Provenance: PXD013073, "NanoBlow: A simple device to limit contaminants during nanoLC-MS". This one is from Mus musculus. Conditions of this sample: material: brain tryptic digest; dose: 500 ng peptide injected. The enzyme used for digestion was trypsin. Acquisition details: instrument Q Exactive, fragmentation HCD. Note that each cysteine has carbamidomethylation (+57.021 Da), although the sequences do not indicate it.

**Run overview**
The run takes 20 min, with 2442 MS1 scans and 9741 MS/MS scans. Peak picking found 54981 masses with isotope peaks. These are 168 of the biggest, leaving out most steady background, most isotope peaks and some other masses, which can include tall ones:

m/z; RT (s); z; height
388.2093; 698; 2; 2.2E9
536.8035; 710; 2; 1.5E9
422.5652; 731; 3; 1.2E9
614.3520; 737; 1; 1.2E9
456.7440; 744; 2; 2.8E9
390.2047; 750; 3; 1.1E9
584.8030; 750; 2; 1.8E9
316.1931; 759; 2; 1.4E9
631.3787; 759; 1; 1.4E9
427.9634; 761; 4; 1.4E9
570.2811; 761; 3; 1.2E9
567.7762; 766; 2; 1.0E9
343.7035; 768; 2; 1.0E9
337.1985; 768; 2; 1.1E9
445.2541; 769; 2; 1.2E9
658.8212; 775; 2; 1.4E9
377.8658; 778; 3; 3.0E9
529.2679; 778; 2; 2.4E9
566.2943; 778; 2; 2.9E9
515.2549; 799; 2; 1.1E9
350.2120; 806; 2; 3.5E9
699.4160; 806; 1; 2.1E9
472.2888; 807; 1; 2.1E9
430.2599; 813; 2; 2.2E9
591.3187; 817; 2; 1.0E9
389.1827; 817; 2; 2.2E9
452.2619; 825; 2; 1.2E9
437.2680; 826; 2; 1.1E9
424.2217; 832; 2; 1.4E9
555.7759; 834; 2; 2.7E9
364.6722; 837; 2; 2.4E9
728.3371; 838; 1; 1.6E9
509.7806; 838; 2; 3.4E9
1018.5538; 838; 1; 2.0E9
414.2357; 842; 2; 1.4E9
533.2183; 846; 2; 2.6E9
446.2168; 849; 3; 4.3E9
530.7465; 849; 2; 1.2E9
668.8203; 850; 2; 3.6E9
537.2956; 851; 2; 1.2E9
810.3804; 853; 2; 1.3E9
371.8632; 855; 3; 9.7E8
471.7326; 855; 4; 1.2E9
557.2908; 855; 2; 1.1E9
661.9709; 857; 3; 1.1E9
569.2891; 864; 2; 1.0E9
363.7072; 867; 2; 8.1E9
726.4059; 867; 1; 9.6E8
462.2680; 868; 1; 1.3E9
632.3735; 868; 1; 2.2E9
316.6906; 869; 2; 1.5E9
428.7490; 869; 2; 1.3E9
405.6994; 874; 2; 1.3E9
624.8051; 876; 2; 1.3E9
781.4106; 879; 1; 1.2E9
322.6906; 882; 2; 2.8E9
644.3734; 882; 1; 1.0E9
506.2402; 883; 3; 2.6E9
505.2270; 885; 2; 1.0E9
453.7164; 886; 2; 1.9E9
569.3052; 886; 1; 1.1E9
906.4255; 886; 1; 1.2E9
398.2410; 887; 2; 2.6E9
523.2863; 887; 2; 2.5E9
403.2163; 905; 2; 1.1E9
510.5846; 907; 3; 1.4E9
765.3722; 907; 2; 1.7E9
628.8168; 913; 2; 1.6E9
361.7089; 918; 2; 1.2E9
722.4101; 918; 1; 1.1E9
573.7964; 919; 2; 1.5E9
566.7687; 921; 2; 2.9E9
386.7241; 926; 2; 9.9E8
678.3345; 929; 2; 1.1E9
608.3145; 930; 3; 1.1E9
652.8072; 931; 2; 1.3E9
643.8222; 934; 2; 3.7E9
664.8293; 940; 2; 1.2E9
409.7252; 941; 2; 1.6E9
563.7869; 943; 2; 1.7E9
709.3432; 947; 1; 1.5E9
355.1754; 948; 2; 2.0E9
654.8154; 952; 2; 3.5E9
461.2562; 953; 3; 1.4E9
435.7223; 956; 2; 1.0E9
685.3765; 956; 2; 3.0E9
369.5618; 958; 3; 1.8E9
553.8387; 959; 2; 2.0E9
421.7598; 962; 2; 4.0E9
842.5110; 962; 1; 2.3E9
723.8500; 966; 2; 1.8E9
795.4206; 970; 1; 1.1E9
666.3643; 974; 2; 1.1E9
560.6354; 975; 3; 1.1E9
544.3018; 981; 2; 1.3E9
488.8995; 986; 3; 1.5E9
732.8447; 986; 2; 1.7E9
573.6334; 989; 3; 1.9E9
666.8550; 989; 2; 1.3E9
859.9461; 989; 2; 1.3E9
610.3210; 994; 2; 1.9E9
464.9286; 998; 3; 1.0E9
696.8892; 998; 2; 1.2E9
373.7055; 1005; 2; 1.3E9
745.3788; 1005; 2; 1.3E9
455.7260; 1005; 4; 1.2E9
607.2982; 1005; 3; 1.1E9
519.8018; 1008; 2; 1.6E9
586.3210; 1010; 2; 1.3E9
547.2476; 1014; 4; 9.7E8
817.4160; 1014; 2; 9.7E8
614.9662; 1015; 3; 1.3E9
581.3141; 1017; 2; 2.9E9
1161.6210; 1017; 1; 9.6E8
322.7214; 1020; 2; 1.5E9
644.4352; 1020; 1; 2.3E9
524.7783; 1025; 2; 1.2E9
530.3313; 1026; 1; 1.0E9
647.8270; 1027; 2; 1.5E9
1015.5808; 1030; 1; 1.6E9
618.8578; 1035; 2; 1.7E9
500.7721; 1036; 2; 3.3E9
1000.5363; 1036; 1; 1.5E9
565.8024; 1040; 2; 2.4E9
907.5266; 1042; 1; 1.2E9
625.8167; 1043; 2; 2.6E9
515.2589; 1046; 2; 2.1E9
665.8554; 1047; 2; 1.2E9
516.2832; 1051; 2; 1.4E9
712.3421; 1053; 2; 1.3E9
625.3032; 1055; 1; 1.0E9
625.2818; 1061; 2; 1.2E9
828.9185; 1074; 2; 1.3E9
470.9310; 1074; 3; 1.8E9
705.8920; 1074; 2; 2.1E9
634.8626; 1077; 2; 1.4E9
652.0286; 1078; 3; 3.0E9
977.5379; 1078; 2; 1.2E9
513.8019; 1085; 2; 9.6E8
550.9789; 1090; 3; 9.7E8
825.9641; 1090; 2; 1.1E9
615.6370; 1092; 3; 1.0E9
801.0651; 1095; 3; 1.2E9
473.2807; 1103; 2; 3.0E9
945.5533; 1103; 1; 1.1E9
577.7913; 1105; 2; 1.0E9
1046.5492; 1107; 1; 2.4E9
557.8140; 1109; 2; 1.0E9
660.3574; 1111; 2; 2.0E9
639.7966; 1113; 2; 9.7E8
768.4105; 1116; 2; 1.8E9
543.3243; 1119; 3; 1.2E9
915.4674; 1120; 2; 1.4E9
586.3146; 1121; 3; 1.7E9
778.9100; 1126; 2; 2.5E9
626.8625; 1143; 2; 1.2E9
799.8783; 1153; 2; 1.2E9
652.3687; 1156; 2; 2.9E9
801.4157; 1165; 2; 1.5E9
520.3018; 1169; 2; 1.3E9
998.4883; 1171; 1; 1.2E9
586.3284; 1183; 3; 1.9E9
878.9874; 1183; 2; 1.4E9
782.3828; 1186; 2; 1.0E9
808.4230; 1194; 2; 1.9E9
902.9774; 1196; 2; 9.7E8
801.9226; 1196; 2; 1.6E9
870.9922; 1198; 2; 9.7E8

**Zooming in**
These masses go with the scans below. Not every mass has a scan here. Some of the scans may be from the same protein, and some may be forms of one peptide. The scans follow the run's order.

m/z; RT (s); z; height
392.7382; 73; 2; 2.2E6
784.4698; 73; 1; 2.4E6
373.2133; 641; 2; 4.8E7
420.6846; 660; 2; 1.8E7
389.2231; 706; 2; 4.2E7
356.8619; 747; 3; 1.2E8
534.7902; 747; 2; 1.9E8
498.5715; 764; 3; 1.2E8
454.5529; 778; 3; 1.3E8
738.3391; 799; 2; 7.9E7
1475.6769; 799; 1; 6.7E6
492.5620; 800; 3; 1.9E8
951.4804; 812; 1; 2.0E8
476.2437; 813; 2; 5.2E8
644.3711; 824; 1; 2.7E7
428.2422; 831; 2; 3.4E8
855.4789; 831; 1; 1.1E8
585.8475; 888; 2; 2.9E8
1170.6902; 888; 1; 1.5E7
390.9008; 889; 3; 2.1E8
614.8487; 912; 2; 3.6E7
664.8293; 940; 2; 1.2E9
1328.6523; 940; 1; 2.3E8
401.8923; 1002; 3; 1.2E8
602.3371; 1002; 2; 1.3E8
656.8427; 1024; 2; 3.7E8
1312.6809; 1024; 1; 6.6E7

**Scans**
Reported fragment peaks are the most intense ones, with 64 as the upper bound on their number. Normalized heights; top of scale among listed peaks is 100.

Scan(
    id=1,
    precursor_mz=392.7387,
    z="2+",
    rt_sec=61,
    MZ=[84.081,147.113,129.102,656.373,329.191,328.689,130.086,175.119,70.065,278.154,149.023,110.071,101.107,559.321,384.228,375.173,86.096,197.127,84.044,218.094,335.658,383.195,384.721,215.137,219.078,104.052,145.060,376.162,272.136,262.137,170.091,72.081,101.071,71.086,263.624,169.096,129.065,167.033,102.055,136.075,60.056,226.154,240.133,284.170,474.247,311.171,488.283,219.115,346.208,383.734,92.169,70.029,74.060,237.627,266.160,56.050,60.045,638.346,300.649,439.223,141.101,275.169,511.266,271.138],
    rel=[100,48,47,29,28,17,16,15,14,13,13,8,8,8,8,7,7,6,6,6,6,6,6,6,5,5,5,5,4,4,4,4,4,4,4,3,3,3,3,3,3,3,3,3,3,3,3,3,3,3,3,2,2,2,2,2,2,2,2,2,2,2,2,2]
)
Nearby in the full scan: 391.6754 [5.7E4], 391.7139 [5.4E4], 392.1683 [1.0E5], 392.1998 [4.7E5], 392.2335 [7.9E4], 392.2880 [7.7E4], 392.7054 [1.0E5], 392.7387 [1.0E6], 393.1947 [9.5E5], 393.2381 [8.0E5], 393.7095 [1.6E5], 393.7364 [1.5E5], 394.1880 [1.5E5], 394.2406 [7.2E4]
Assigned peaks: 70.065 P immonium | 84.081 K-NH3 immonium | 101.107 a1 | 129.102 y1-H2O | 130.086 y1-NH3 | 147.113 y1 | 226.154 b2 | 240.133 int(PAA) | 271.138 int(AAAG) | 275.169 y3 | 284.170 b7²⁺ | 311.171 b8-NH3²⁺ | 328.689 y8²⁺ | 346.208 y4 | 383.734 p-H2O²⁺ | 384.228 p-NH3²⁺ | 488.283 y6 | 559.321 y7 | 656.373 y8
What it could be:
#1 KPAAAAGAK, probability 0.99
From: Histone H1.4 (H1-4, P43274) (or a close relative)

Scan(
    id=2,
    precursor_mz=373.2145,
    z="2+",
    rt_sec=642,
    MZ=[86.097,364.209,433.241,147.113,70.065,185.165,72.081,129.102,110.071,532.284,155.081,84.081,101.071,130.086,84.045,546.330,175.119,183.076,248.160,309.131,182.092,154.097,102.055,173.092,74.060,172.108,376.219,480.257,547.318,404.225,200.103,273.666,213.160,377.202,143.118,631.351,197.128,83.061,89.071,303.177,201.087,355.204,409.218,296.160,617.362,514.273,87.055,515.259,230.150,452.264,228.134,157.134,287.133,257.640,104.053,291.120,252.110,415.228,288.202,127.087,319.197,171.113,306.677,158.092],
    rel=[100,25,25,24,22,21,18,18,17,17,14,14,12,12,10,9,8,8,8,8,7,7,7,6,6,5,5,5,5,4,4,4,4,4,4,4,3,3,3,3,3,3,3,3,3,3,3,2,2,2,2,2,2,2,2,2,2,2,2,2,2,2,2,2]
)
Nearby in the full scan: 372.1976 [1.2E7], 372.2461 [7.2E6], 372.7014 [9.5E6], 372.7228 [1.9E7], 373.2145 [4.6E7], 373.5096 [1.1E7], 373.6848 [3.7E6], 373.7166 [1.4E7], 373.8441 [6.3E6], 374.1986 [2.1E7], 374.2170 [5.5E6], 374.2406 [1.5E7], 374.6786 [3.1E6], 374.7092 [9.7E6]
Assigned peaks: 74.060 T immonium | 84.045 Q-NH3 immonium | 84.081 K-NH3 immonium | 86.097 L/I immonium | 101.071 a1 | 129.102 y1-H2O | 130.086 y1-NH3 | 143.118 int(LG-CO) | 147.113 y1 | 155.081 int(AT-H2O) | 171.113 int(LG) | 172.108 a2 | 173.092 int(AT) | 182.092 b2-H2O | 183.076 b2-NH3 | 200.103 b2 | 228.134 int(LGG) | 230.150 y2-H2O | 248.160 y2 | 273.666 y6²⁺ | 287.133 int(GGAT) | 296.160 b3-NH3 | 319.197 y3 | 364.209 p-H2O²⁺ | 376.219 y4 | 409.218 b5-H2O | 415.228 y5-H2O | 433.241 y5 | 480.257 b6-H2O | 546.330 y6 | 617.362 y7
What it could be:
#1 QALGGATK, probability 0.99
From: Complexin-2 (Cplx2, P84086) (or a close relative)

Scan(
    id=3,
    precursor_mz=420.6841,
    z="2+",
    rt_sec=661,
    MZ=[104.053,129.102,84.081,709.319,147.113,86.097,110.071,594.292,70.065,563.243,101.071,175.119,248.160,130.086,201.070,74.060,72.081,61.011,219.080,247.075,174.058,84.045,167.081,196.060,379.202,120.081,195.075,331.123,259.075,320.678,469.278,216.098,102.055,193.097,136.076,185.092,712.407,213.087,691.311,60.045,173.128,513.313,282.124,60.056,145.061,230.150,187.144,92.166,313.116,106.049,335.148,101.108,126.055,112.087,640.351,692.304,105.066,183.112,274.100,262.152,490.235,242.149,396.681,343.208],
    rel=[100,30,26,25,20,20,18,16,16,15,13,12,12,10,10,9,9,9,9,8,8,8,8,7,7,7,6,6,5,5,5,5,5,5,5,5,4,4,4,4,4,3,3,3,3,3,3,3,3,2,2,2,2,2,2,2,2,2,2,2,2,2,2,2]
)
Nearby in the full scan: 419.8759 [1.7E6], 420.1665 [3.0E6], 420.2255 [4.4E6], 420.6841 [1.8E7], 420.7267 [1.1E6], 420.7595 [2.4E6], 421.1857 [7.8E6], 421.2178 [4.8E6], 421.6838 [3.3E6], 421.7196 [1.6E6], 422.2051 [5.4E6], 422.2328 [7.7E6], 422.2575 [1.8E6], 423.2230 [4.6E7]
Assigned peaks: 60.045 S immonium | 74.060 T immonium | 84.045 Q-NH3 immonium | 84.081 K-NH3 immonium | 101.071 Q immonium | 101.108 K immonium | 104.053 M immonium | 129.102 y1-H2O | 130.086 y1-NH3 | 147.113 y1 | 219.080 a2 | 230.150 y2-H2O | 247.075 b2 | 248.160 y2 | 313.116 int(DSQ-H2O) | 331.123 int(DSQ) | 379.202 y3 | 490.235 y4-NH3 | 594.292 y5 | 691.311 y6-H2O | 709.319 y6
What it could be:
#1 MDSQMTK, probability 0.99
From: Syntaxin-1B (Stx1b, P61264)

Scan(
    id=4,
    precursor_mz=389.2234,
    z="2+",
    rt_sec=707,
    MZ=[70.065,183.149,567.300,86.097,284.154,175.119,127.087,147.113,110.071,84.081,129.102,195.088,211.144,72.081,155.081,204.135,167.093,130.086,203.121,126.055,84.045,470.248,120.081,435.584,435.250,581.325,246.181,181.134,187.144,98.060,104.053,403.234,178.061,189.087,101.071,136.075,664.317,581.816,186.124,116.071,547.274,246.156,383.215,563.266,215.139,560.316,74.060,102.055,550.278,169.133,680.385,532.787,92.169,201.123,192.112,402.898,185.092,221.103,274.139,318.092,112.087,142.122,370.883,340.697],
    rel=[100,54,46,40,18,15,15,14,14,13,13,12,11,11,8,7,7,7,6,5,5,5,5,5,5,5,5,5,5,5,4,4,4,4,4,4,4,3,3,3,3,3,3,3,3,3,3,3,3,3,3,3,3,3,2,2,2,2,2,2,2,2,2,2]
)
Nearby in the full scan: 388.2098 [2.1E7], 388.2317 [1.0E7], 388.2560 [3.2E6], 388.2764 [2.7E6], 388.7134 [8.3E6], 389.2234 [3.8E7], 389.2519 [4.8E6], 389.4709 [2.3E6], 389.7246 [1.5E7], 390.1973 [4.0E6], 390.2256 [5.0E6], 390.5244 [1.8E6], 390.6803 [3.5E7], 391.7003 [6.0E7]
Assigned peaks: 70.065 P immonium | 86.097 L/I immonium | 110.071 H immonium | 112.087 R-NH3 immonium | 175.119 y1 | 183.149 a2 | 185.092 int(PS) | 211.144 b2 | 246.156 y2 | 284.154 y5²⁺ | 340.697 y6²⁺ | 383.215 y3 | 470.248 y4 | 550.278 y5-NH3 | 567.300 y5 | 680.385 y6
What it could be:
#1 PLPSHAR, probability 0.99
From: Isoform 4 of Myelin basic protein (Mbp, P04370-4)

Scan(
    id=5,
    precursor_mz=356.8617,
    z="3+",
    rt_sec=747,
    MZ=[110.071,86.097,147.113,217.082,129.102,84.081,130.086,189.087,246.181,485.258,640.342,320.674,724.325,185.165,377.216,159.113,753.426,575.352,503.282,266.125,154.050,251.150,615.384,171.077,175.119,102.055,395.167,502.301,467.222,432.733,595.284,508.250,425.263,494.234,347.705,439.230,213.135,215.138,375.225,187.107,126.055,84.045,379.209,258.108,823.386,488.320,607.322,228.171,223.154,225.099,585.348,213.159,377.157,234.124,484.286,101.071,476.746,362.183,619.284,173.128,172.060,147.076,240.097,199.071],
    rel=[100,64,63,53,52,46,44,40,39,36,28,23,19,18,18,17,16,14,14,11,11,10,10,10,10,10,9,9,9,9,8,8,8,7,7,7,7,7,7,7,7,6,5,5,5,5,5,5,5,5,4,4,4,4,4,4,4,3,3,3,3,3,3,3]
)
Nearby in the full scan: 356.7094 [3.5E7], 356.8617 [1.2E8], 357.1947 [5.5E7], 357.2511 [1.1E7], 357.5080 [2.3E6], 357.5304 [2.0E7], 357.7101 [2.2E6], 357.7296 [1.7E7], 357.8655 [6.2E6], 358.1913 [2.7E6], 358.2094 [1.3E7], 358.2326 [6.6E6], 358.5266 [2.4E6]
Assigned peaks: 84.045 E-H2O immonium | 84.081 K-NH3 immonium | 86.097 L/I immonium | 101.071 Q immonium | 102.055 E immonium | 110.071 H immonium | 129.102 y1-H2O | 130.086 y1-NH3 | 147.113 y1 | 159.113 a2 | 187.107 b2 | 189.087 int(SE-CO) | 199.071 int(SE-H2O) | 217.082 int(SE) | 223.154 int(LH-CO) | 228.171 y2-H2O | 240.097 int(QE-H2O) | 246.181 y2 | 251.150 int(LH) | 258.108 int(QE) | 266.125 int(HQ) | 320.674 y5²⁺ | 375.225 y3 | 377.157 int(HQE-H2O) | 377.216 y6²⁺ | 379.209 int(LHQ) | 395.167 int(HQE) | 432.733 y7-H2O²⁺ | 467.222 int(SELH) | 485.258 y8²⁺ | 494.234 int(HQEV) | 503.282 y4 | 508.250 int(ELHQ) | 640.342 y5 | 753.426 y6 | 823.386 b7
What it could be:
#1 VSELHQEVK, probability 0.99
From: Protein kinase C and casein kinase substrate in neurons protein 1 (Pacsin1, Q61644)

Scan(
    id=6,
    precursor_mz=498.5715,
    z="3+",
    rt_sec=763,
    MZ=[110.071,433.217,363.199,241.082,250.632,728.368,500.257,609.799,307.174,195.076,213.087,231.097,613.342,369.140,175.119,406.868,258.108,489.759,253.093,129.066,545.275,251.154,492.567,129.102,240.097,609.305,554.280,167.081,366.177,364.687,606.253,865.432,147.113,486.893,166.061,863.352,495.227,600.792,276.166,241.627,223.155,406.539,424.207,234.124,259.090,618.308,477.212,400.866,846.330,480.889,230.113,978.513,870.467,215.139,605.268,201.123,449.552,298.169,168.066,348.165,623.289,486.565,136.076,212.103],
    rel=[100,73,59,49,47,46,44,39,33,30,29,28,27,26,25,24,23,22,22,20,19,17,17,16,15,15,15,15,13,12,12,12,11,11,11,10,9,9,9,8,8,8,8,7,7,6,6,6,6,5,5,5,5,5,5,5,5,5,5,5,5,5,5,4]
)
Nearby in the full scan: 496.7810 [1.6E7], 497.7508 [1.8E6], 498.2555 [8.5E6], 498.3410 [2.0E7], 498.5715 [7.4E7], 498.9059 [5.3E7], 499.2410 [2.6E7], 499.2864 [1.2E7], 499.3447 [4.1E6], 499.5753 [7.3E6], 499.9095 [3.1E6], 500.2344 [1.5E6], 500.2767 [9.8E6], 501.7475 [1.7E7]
Assigned peaks: 110.071 H immonium | 175.119 y1 | 230.113 int(EQ-CO) | 231.097 a2 | 240.097 int(EQ-H2O) | 241.082 b2-H2O | 241.627 y4-H2O²⁺ | 250.632 y4²⁺ | 253.093 int(HD) | 258.108 int(EQ) | 259.090 b2 | 276.166 y2 | 298.169 y5-H2O²⁺ | 307.174 y5²⁺ | 363.199 y3 | 364.687 y6²⁺ | 366.177 int(LHD) | 369.140 b3-H2O | 424.207 y7-H2O²⁺ | 433.217 y7²⁺ | 489.759 y8²⁺ | 492.567 p-H2O³⁺ | 500.257 y4 | 545.275 y9-H2O²⁺ | 554.280 y9²⁺ | 609.305 y10-H2O²⁺ | 609.799 y10-NH3²⁺ | 613.342 y5 | 618.308 y10²⁺ | 728.368 y6 | 863.352 b7-H2O | 865.432 y7 | 978.513 y8
What it could be:
#1 EEQELHDIHSTR, probability 0.99
From: Neuronal membrane glycoprotein M6-a (Gpm6a, P35802)

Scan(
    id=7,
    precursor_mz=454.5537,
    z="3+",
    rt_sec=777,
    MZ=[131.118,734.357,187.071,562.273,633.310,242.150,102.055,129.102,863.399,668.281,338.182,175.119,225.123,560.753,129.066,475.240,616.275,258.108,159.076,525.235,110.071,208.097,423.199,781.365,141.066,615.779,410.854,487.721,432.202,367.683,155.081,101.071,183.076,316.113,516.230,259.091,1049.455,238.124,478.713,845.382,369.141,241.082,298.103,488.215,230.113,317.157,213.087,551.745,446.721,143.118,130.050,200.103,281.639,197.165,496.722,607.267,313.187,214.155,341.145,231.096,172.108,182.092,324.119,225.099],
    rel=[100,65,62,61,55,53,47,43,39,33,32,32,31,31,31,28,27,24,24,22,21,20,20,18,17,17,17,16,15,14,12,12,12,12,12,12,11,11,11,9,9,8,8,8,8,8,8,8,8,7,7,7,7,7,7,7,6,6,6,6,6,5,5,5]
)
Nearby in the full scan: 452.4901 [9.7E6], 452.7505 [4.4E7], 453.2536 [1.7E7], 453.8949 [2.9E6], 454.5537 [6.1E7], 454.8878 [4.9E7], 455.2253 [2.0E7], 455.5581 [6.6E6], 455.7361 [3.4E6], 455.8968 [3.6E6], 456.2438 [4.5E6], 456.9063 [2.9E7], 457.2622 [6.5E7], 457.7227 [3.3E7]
Assigned peaks: 101.071 Q immonium | 102.055 E immonium | 110.071 H immonium | 129.066 int(AG) | 141.066 int(AS-H2O) | 159.076 int(AS) | 172.108 int(QA-CO) | 175.119 y1 | 187.071 int(GE) | 200.103 int(QA) | 213.087 int(ET-H2O) | 214.155 a2 | 225.099 int(SH) | 225.123 b2-NH3 | 231.096 int(ET) | 238.124 y3²⁺ | 241.082 int(EE-H2O) | 242.150 b2 | 258.108 int(AGE) | 259.091 int(EE) | 281.639 y4²⁺ | 298.103 int(GEE-H2O) | 313.187 b3 | 316.113 int(GEE) | 317.157 y5²⁺ | 338.182 y2 | 367.683 y6²⁺ | 423.199 y7-H2O²⁺ | 432.202 y7²⁺ | 475.240 y3 | 487.721 y8-H2O²⁺ | 488.215 y8-NH3²⁺ | 496.722 y8²⁺ | 516.230 y9-H2O²⁺ | 525.235 y9²⁺ | 551.745 y10-H2O²⁺ | 560.753 y10²⁺ | 562.273 y4 | 615.779 y11-H2O²⁺ | 633.310 y5 | 734.357 y6 | 845.382 y7-H2O | 863.399 y7 | 1049.455 y9
What it could be:
#1 LQAGEETASHYR, probability 0.99
From: Neurochondrin (Ncdn, Q9Z0E0)

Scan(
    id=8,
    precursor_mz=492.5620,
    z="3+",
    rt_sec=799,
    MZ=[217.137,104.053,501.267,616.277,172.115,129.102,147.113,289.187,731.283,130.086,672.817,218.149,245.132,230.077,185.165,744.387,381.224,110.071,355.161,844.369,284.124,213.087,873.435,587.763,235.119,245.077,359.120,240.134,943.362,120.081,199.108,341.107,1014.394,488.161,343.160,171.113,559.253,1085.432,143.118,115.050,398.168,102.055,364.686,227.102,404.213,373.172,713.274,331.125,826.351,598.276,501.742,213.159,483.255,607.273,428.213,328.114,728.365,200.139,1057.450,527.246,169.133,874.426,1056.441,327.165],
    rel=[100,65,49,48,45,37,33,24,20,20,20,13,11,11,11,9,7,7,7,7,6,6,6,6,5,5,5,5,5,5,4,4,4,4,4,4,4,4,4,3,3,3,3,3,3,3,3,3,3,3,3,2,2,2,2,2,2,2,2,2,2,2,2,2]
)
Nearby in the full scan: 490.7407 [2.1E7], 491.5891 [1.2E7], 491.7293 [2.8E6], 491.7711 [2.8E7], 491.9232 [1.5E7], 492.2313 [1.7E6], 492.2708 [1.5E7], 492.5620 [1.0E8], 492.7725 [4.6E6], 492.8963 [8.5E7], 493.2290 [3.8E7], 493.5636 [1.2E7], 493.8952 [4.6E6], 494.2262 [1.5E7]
Assigned peaks: 102.055 E immonium | 104.053 M immonium | 115.050 int(GG) | 129.102 y1-H2O | 130.086 y1-NH3 | 143.118 int(LG-CO) | 147.113 y1 | 171.113 int(LG) | 200.139 y2-H2O | 213.087 int(DP) | 217.137 a2 | 218.149 y2 | 230.077 int(GGD) | 245.077 int(DE) | 245.132 b2 | 284.124 int(PDA) | 289.187 y3 | 328.114 int(DPD) | 343.160 int(LGGD) | 355.161 int(PDAA) | 359.120 int(GGDE) | 373.172 int(EKD) | 404.213 y4 | 428.213 y8-H2O²⁺ | 483.255 y5-H2O | 501.267 y5 | 501.742 y9²⁺ | 559.253 y10²⁺ | 587.763 y11²⁺ | 598.276 y6-H2O | 607.273 y12-H2O²⁺ | 616.277 y12²⁺ | 672.817 y13²⁺ | 744.387 y7 | 873.435 y8
What it could be:
#1 MLGGDEEKDPDAAK, probability 0.99
From: Complexin-1 (Cplx1, P63040)

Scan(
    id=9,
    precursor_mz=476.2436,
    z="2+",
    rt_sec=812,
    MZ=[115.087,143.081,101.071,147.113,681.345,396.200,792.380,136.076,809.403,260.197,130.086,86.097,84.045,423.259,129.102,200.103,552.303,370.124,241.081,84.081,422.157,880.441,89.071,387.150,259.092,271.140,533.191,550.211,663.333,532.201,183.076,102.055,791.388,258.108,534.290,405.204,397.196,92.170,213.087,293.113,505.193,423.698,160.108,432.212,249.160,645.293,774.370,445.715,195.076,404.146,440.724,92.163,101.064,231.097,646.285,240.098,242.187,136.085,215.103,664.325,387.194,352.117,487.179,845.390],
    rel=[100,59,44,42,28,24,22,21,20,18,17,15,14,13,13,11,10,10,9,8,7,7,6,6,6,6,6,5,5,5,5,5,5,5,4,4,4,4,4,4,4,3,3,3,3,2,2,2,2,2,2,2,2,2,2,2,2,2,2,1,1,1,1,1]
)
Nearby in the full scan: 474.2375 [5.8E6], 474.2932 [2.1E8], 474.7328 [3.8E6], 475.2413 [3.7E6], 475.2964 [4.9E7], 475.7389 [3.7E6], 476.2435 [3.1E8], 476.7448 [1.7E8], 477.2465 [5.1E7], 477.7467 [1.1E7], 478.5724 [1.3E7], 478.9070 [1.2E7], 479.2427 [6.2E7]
Assigned peaks: 84.045 E-H2O immonium | 84.081 K-NH3 immonium | 86.097 L/I immonium | 101.071 Q immonium | 102.055 E immonium | 115.087 a2 | 129.102 y1-H2O | 130.086 y1-NH3 | 136.076 Y immonium | 143.081 b2 | 147.113 y1 | 200.103 int(AQ) | 231.097 int(EE-CO) | 240.098 int(QE-H2O) | 241.081 int(EE-H2O) | 242.187 y2-H2O | 258.108 int(QE) | 259.092 int(EE) | 260.197 y2 | 271.140 b3 | 293.113 int(EY) | 387.150 int(QEE) | 396.200 y6-H2O²⁺ | 404.146 int(EEY-H2O) | 405.204 y6²⁺ | 422.157 int(EEY) | 423.259 y3 | 432.212 y7-NH3²⁺ | 440.724 y7²⁺ | 534.290 y4-H2O | 550.211 int(QEEY) | 552.303 y4 | 663.333 y5-H2O | 681.345 y5 | 791.388 y6-H2O | 792.380 y6-NH3 | 809.403 y6 | 880.441 y7
What it could be:
#1 AAQEEYIK, probability 0.99
From: Fructose-bisphosphate aldolase A (Aldoa, P05064)

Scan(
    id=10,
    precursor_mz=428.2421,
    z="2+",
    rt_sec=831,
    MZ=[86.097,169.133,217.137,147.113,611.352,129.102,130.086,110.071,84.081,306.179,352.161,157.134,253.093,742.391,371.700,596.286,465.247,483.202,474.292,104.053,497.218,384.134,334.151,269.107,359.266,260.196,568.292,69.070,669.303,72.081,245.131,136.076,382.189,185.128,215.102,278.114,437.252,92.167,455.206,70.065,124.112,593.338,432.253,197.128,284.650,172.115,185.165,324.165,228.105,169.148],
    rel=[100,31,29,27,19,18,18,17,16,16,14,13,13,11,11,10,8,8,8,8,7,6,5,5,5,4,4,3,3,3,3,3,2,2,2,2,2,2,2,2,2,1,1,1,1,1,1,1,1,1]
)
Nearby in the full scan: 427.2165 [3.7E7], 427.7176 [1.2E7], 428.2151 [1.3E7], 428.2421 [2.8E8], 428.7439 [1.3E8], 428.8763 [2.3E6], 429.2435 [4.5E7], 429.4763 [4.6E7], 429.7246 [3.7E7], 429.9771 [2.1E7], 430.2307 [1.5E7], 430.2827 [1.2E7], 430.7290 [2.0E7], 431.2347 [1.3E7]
Assigned peaks: 72.081 V immonium | 84.081 K-NH3 immonium | 86.097 L/I immonium | 104.053 M immonium | 110.071 H immonium | 129.102 y1-H2O | 130.086 y1-NH3 | 147.113 y1 | 215.102 int(DV) | 217.137 a2 | 245.131 b2 | 253.093 int(HD) | 260.196 y2 | 269.107 int(MH) | 306.179 y5²⁺ | 352.161 int(HDV) | 359.266 y3 | 371.700 y6²⁺ | 382.189 b3 | 384.134 int(MHD) | 465.247 int(HDVI) | 474.292 y4 | 483.202 int(MHDV) | 497.218 b4 | 568.292 a5 | 593.338 y5-H2O | 596.286 b5 | 611.352 y5 | 742.391 y6
What it could be:
#1 IMHDVIK, probability 0.99
From: Syntaxin-binding protein 1 (Stxbp1, O08599)

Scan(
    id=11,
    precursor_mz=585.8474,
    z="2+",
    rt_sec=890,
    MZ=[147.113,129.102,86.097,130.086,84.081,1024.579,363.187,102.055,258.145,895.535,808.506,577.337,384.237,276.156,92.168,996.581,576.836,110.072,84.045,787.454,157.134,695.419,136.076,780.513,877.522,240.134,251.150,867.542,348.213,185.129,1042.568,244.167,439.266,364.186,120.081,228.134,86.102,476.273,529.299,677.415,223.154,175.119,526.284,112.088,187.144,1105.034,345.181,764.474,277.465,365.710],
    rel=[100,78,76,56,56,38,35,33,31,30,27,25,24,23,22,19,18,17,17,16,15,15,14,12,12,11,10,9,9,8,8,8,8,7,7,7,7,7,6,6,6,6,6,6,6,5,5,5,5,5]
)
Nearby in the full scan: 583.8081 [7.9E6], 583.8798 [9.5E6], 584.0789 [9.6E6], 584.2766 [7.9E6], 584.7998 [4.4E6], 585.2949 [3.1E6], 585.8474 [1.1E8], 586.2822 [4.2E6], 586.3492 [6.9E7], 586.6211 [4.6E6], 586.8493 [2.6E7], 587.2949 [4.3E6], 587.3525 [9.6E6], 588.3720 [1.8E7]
Assigned peaks: 84.045 E-H2O immonium | 84.081 K-NH3 immonium | 86.097 L/I immonium | 102.055 E immonium | 112.088 R-NH3 immonium | 129.102 y1-H2O | 130.086 y1-NH3 | 147.113 y1 | 228.134 b2 | 258.145 y2-H2O | 276.156 y2 | 345.181 y3-H2O | 348.213 b6²⁺ | 363.187 y3 | 384.237 b3 | 439.266 b8-H2O²⁺ | 476.273 y4 | 529.299 y9²⁺ | 576.836 p-H2O²⁺ | 577.337 p-NH3²⁺ | 677.415 b6-H2O | 695.419 b6 | 780.513 a7 | 787.454 y7 | 808.506 b7 | 867.542 a8 | 877.522 b8-H2O | 895.535 b8 | 996.581 a9 | 1024.579 b9
What it could be:
#1 LNRPLTLSEK, probability 0.99
From: Aconitate hydratase, mitochondrial (Aco2, Q99KI0)

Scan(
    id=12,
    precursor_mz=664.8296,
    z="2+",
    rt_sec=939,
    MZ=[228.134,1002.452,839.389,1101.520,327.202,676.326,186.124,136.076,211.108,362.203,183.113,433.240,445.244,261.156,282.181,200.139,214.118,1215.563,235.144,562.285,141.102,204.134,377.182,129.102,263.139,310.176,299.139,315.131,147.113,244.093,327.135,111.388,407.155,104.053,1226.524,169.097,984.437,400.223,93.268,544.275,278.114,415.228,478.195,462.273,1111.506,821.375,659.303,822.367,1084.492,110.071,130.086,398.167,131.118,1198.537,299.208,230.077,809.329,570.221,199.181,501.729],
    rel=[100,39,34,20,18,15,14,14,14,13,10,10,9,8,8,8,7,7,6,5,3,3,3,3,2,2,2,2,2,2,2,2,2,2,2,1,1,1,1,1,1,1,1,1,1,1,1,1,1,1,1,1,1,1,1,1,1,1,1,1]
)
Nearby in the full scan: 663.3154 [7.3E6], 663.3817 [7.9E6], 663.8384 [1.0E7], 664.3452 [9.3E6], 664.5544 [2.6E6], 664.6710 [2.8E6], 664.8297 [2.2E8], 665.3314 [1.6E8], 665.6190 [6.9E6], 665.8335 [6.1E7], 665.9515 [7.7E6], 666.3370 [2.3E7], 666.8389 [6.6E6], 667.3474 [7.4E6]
Assigned peaks: 129.102 y1-H2O | 130.086 y1-NH3 | 136.076 Y immonium | 147.113 y1 | 186.124 y2-H2O | 200.139 a2 | 204.134 y2 | 211.108 b2-NH3 | 214.118 int(NV) | 228.134 b2 | 235.144 int(VY-CO) | 244.093 int(NE) | 261.156 y3 | 263.139 int(VY) | 278.114 int(YN) | 299.139 int(YY-CO) | 299.208 a3 | 310.176 b3-NH3 | 315.131 int(NEA) | 327.135 int(YY) | 327.202 b3 | 362.203 y4 | 377.182 int(NVY) | 407.155 int(YNE) | 415.228 y5-H2O | 433.240 y5 | 478.195 int(YNEA) | 501.729 y9²⁺ | 544.275 y6-H2O | 562.285 y6 | 570.221 int(YYNE) | 659.303 y7-NH3 | 676.326 y7 | 821.375 y8-H2O | 822.367 y8-NH3 | 839.389 y8 | 984.437 y9-H2O | 1002.452 y9 | 1084.492 y10-NH3 | 1101.520 y10 | 1198.537 y11-NH3 | 1215.563 y11
What it could be:
#1 INVYYNEATGGK, probability 0.99
From: Tubulin beta-4B chain (Tubb4b, P68372)

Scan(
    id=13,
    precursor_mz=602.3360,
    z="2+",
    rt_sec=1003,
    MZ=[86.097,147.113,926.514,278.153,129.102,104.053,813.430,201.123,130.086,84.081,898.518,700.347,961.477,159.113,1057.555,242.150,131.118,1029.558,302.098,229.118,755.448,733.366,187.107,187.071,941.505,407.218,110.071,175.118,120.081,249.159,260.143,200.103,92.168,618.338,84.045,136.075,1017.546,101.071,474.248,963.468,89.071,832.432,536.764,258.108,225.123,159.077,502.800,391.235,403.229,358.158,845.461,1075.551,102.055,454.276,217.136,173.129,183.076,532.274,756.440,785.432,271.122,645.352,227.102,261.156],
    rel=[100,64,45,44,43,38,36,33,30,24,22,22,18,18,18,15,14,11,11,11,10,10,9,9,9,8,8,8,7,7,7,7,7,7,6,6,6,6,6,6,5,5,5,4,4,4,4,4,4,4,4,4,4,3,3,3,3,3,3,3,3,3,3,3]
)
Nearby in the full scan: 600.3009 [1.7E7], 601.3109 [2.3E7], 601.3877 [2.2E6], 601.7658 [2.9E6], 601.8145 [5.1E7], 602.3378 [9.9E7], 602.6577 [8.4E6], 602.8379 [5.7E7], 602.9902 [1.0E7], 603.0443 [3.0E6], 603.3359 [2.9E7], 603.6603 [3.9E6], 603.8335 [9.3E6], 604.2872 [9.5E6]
Assigned peaks: 84.045 E-H2O immonium | 84.081 K-NH3 immonium | 86.097 L/I immonium | 102.055 E immonium | 104.053 M immonium | 129.102 y1-H2O | 130.086 y1-NH3 | 147.113 y1 | 159.113 a2 | 187.107 b2 | 227.102 int(PE) | 260.143 y2-H2O | 278.153 y2 | 391.235 y3 | 407.218 b7²⁺ | 474.248 b4 | 700.347 b6 | 785.432 a7 | 813.430 b7 | 898.518 a8 | 926.514 b8 | 1017.546 y8 | 1029.558 a9 | 1057.555 b9
What it could be:
#1 SVMRPELIMK, probability 0.99
From: V-type proton ATPase 16 kDa proteolipid subunit c (Atp6v0c, P63082)

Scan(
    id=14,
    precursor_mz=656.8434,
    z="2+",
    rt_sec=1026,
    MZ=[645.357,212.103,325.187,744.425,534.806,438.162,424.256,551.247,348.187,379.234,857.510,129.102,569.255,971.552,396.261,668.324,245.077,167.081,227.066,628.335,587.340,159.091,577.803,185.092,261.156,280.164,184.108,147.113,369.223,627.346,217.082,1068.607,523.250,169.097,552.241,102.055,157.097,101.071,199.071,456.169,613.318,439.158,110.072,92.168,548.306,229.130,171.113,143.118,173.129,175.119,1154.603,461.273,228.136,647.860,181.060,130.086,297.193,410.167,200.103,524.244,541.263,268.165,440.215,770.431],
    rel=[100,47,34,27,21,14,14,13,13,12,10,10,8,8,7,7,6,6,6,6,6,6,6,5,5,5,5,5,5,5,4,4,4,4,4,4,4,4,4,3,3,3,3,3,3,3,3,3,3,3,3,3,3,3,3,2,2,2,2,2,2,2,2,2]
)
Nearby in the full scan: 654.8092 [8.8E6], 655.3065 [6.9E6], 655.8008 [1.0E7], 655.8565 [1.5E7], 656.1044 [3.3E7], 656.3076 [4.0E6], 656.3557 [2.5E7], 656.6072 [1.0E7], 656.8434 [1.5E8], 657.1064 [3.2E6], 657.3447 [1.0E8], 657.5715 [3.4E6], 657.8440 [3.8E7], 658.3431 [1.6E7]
Assigned peaks: 102.055 a1 | 129.102 y1-H2O | 130.086 y1-NH3 | 147.113 y1 | 157.097 int(PS-CO) | 167.081 int(PS-H2O) | 184.108 int(PN-CO) | 185.092 int(PS) | 212.103 int(PN) | 217.082 a2 | 227.066 b2-H2O | 228.136 int(NL) | 245.077 b2 | 261.156 y2 | 325.187 int(PNL) | 348.187 y3 | 424.256 int(PNLV) | 438.162 b4-H2O | 440.215 int(DPNL) | 456.169 b4 | 461.273 y4 | 534.806 y10²⁺ | 541.263 a5 | 548.306 y5 | 551.247 b5-H2O | 569.255 b5 | 627.346 y6-H2O | 628.335 y6-NH3 | 645.357 y6 | 668.324 b6 | 744.425 y7 | 857.510 y8 | 971.552 y9 | 1068.607 y10
What it could be:
#1 EDPNLVPSISNK, probability 0.99
From: Cytochrome c oxidase subunit 5B, mitochondrial (Cox5b, P19536)

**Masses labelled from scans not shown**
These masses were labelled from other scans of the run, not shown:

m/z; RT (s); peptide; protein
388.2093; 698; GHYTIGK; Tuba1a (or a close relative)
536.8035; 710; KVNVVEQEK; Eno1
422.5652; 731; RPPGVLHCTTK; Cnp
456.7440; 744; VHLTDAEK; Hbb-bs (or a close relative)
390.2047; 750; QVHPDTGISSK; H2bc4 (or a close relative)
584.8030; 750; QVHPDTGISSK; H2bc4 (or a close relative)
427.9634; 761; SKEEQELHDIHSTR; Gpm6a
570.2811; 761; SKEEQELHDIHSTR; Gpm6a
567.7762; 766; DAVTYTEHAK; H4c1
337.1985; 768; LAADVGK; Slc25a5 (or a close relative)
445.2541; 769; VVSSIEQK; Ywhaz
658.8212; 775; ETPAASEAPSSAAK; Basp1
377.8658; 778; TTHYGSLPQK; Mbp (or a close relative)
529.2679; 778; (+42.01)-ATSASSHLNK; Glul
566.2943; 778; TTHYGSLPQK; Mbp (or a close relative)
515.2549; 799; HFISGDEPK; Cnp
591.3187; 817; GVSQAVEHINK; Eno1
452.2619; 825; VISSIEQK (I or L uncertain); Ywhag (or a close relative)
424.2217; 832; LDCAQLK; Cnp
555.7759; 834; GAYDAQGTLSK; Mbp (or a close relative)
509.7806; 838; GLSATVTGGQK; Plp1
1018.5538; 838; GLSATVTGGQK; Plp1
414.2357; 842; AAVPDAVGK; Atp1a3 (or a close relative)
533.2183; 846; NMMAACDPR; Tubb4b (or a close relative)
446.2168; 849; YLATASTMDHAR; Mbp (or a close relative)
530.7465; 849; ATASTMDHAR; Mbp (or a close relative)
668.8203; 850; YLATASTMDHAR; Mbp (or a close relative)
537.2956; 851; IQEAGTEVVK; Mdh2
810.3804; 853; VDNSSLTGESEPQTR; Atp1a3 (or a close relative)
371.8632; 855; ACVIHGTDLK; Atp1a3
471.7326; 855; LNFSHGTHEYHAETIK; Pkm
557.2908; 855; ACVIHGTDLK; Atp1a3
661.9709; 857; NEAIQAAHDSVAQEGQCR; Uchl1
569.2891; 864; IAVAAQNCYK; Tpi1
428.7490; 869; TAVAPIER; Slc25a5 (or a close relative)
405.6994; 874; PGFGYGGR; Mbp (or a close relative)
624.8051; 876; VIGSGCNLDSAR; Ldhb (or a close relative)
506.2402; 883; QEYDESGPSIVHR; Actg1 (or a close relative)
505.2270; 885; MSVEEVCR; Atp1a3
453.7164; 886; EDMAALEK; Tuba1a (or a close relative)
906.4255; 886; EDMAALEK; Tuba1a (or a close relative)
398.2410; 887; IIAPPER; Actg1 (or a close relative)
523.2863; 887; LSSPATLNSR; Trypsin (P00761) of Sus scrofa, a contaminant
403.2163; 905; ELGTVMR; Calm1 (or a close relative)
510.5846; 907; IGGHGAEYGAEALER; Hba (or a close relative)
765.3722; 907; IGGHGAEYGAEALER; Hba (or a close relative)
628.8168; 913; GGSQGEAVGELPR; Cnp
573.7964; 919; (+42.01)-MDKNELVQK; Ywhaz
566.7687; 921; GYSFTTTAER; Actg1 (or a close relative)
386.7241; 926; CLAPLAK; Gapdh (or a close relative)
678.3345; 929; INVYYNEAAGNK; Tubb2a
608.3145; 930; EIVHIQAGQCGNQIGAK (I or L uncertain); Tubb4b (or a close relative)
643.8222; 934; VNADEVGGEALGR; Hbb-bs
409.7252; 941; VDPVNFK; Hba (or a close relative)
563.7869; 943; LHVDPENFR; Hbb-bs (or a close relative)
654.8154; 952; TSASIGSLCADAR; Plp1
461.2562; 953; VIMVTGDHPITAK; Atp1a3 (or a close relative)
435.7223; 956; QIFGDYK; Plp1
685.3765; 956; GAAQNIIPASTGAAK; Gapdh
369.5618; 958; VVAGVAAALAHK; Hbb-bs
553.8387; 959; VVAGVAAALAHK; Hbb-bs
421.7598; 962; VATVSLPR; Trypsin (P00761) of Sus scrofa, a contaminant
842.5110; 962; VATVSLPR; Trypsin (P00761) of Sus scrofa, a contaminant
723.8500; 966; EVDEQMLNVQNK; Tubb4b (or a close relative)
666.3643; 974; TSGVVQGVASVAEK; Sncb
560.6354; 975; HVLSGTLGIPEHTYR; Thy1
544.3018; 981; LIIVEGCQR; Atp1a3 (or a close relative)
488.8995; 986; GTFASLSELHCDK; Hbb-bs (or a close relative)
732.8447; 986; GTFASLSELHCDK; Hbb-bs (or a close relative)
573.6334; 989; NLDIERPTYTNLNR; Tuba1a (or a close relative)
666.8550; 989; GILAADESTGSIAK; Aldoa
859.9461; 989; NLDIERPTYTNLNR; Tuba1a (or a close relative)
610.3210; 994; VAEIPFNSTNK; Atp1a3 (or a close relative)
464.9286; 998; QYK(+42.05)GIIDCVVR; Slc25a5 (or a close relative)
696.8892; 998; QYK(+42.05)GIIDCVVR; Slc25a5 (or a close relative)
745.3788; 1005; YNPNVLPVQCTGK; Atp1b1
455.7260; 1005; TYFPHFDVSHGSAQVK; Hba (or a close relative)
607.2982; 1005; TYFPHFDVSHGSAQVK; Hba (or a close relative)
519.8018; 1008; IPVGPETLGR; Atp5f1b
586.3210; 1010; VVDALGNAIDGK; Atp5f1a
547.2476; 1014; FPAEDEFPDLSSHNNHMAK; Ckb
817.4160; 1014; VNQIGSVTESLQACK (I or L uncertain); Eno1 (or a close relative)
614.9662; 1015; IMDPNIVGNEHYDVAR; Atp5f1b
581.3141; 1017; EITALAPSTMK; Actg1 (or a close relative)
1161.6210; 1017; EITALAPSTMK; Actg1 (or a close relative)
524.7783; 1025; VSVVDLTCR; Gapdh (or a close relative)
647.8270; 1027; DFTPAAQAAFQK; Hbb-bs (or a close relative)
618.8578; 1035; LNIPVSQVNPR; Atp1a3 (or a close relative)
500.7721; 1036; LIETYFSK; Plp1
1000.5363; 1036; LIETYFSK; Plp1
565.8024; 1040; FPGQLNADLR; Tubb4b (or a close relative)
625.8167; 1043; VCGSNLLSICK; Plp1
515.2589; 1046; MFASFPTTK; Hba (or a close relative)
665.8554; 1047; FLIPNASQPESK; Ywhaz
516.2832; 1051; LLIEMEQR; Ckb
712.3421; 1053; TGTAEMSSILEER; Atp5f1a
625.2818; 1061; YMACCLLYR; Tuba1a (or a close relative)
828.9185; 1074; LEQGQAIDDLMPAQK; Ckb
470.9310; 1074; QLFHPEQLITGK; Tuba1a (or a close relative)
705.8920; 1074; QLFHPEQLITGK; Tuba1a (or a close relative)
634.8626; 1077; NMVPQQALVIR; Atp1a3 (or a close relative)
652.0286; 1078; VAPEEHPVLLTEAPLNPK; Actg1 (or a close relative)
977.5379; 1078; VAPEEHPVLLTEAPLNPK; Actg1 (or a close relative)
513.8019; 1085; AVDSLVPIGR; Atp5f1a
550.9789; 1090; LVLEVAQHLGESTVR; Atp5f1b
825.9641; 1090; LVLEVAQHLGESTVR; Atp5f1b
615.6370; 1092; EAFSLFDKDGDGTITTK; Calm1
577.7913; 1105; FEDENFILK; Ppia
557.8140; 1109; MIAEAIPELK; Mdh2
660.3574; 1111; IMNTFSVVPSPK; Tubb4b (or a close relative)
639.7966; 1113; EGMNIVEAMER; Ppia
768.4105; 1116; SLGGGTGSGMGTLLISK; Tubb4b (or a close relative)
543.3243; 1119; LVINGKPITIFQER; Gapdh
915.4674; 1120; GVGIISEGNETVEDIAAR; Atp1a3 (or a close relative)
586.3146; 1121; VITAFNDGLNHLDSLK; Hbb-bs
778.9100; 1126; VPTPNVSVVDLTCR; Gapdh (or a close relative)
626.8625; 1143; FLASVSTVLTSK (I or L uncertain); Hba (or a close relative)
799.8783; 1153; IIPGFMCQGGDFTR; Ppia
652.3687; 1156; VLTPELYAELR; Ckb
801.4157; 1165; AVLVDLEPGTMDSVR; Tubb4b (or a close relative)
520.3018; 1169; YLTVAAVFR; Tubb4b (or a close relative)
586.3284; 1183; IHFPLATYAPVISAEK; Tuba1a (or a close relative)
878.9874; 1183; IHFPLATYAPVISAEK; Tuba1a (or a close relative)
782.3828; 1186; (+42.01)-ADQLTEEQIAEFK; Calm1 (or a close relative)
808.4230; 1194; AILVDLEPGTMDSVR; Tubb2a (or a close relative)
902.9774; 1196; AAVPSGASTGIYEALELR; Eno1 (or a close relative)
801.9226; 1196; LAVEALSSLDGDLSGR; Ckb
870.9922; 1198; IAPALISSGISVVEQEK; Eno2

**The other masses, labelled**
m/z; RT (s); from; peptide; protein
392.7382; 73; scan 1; KPAAAAGAK; H1-4 (or a close relative)
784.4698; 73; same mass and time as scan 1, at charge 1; KPAAAAGAK; H1-4 (or a close relative)
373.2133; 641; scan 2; QALGGATK; Cplx2 (or a close relative)
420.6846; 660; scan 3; MDSQMTK; Stx1b
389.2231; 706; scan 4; PLPSHAR; Mbp
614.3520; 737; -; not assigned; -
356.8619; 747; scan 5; VSELHQEVK; Pacsin1
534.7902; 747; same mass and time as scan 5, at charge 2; VSELHQEVK; Pacsin1
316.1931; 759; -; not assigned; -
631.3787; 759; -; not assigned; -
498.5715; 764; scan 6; EEQELHDIHSTR; Gpm6a
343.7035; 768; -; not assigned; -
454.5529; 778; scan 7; LQAGEETASHYR; Ncdn
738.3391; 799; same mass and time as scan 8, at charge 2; MLGGDEEKDPDAAK; Cplx1
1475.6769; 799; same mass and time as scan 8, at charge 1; MLGGDEEKDPDAAK; Cplx1
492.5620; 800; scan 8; MLGGDEEKDPDAAK; Cplx1
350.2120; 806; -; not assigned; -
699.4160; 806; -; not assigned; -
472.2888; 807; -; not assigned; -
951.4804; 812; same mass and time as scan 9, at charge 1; AAQEEYIK; Aldoa
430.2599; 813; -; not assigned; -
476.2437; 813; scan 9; AAQEEYIK; Aldoa
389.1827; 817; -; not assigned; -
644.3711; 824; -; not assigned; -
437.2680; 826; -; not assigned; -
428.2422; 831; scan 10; IMHDVIK; Stxbp1
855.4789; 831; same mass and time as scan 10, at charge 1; IMHDVIK; Stxbp1
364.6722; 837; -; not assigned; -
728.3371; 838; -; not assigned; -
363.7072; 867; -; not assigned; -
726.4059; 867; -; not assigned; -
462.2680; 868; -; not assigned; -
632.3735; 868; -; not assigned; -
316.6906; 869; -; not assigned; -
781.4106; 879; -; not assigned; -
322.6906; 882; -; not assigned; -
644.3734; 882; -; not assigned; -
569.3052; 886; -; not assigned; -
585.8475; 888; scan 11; LNRPLTLSEK; Aco2
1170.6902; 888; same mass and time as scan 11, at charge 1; LNRPLTLSEK; Aco2
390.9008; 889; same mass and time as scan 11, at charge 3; LNRPLTLSEK; Aco2
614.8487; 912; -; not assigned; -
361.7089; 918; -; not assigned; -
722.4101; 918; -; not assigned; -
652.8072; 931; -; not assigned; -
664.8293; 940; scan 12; INVYYNEATGGK; Tubb4b
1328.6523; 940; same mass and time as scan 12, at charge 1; INVYYNEATGGK; Tubb4b
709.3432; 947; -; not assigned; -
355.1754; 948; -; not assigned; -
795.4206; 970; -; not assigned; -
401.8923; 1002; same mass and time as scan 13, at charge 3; SVMRPELIMK; Atp6v0c
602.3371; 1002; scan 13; SVMRPELIMK; Atp6v0c
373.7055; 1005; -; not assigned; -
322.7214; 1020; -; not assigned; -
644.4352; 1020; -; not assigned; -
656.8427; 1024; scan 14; EDPNLVPSISNK; Cox5b
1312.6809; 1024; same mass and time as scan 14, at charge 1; EDPNLVPSISNK; Cox5b
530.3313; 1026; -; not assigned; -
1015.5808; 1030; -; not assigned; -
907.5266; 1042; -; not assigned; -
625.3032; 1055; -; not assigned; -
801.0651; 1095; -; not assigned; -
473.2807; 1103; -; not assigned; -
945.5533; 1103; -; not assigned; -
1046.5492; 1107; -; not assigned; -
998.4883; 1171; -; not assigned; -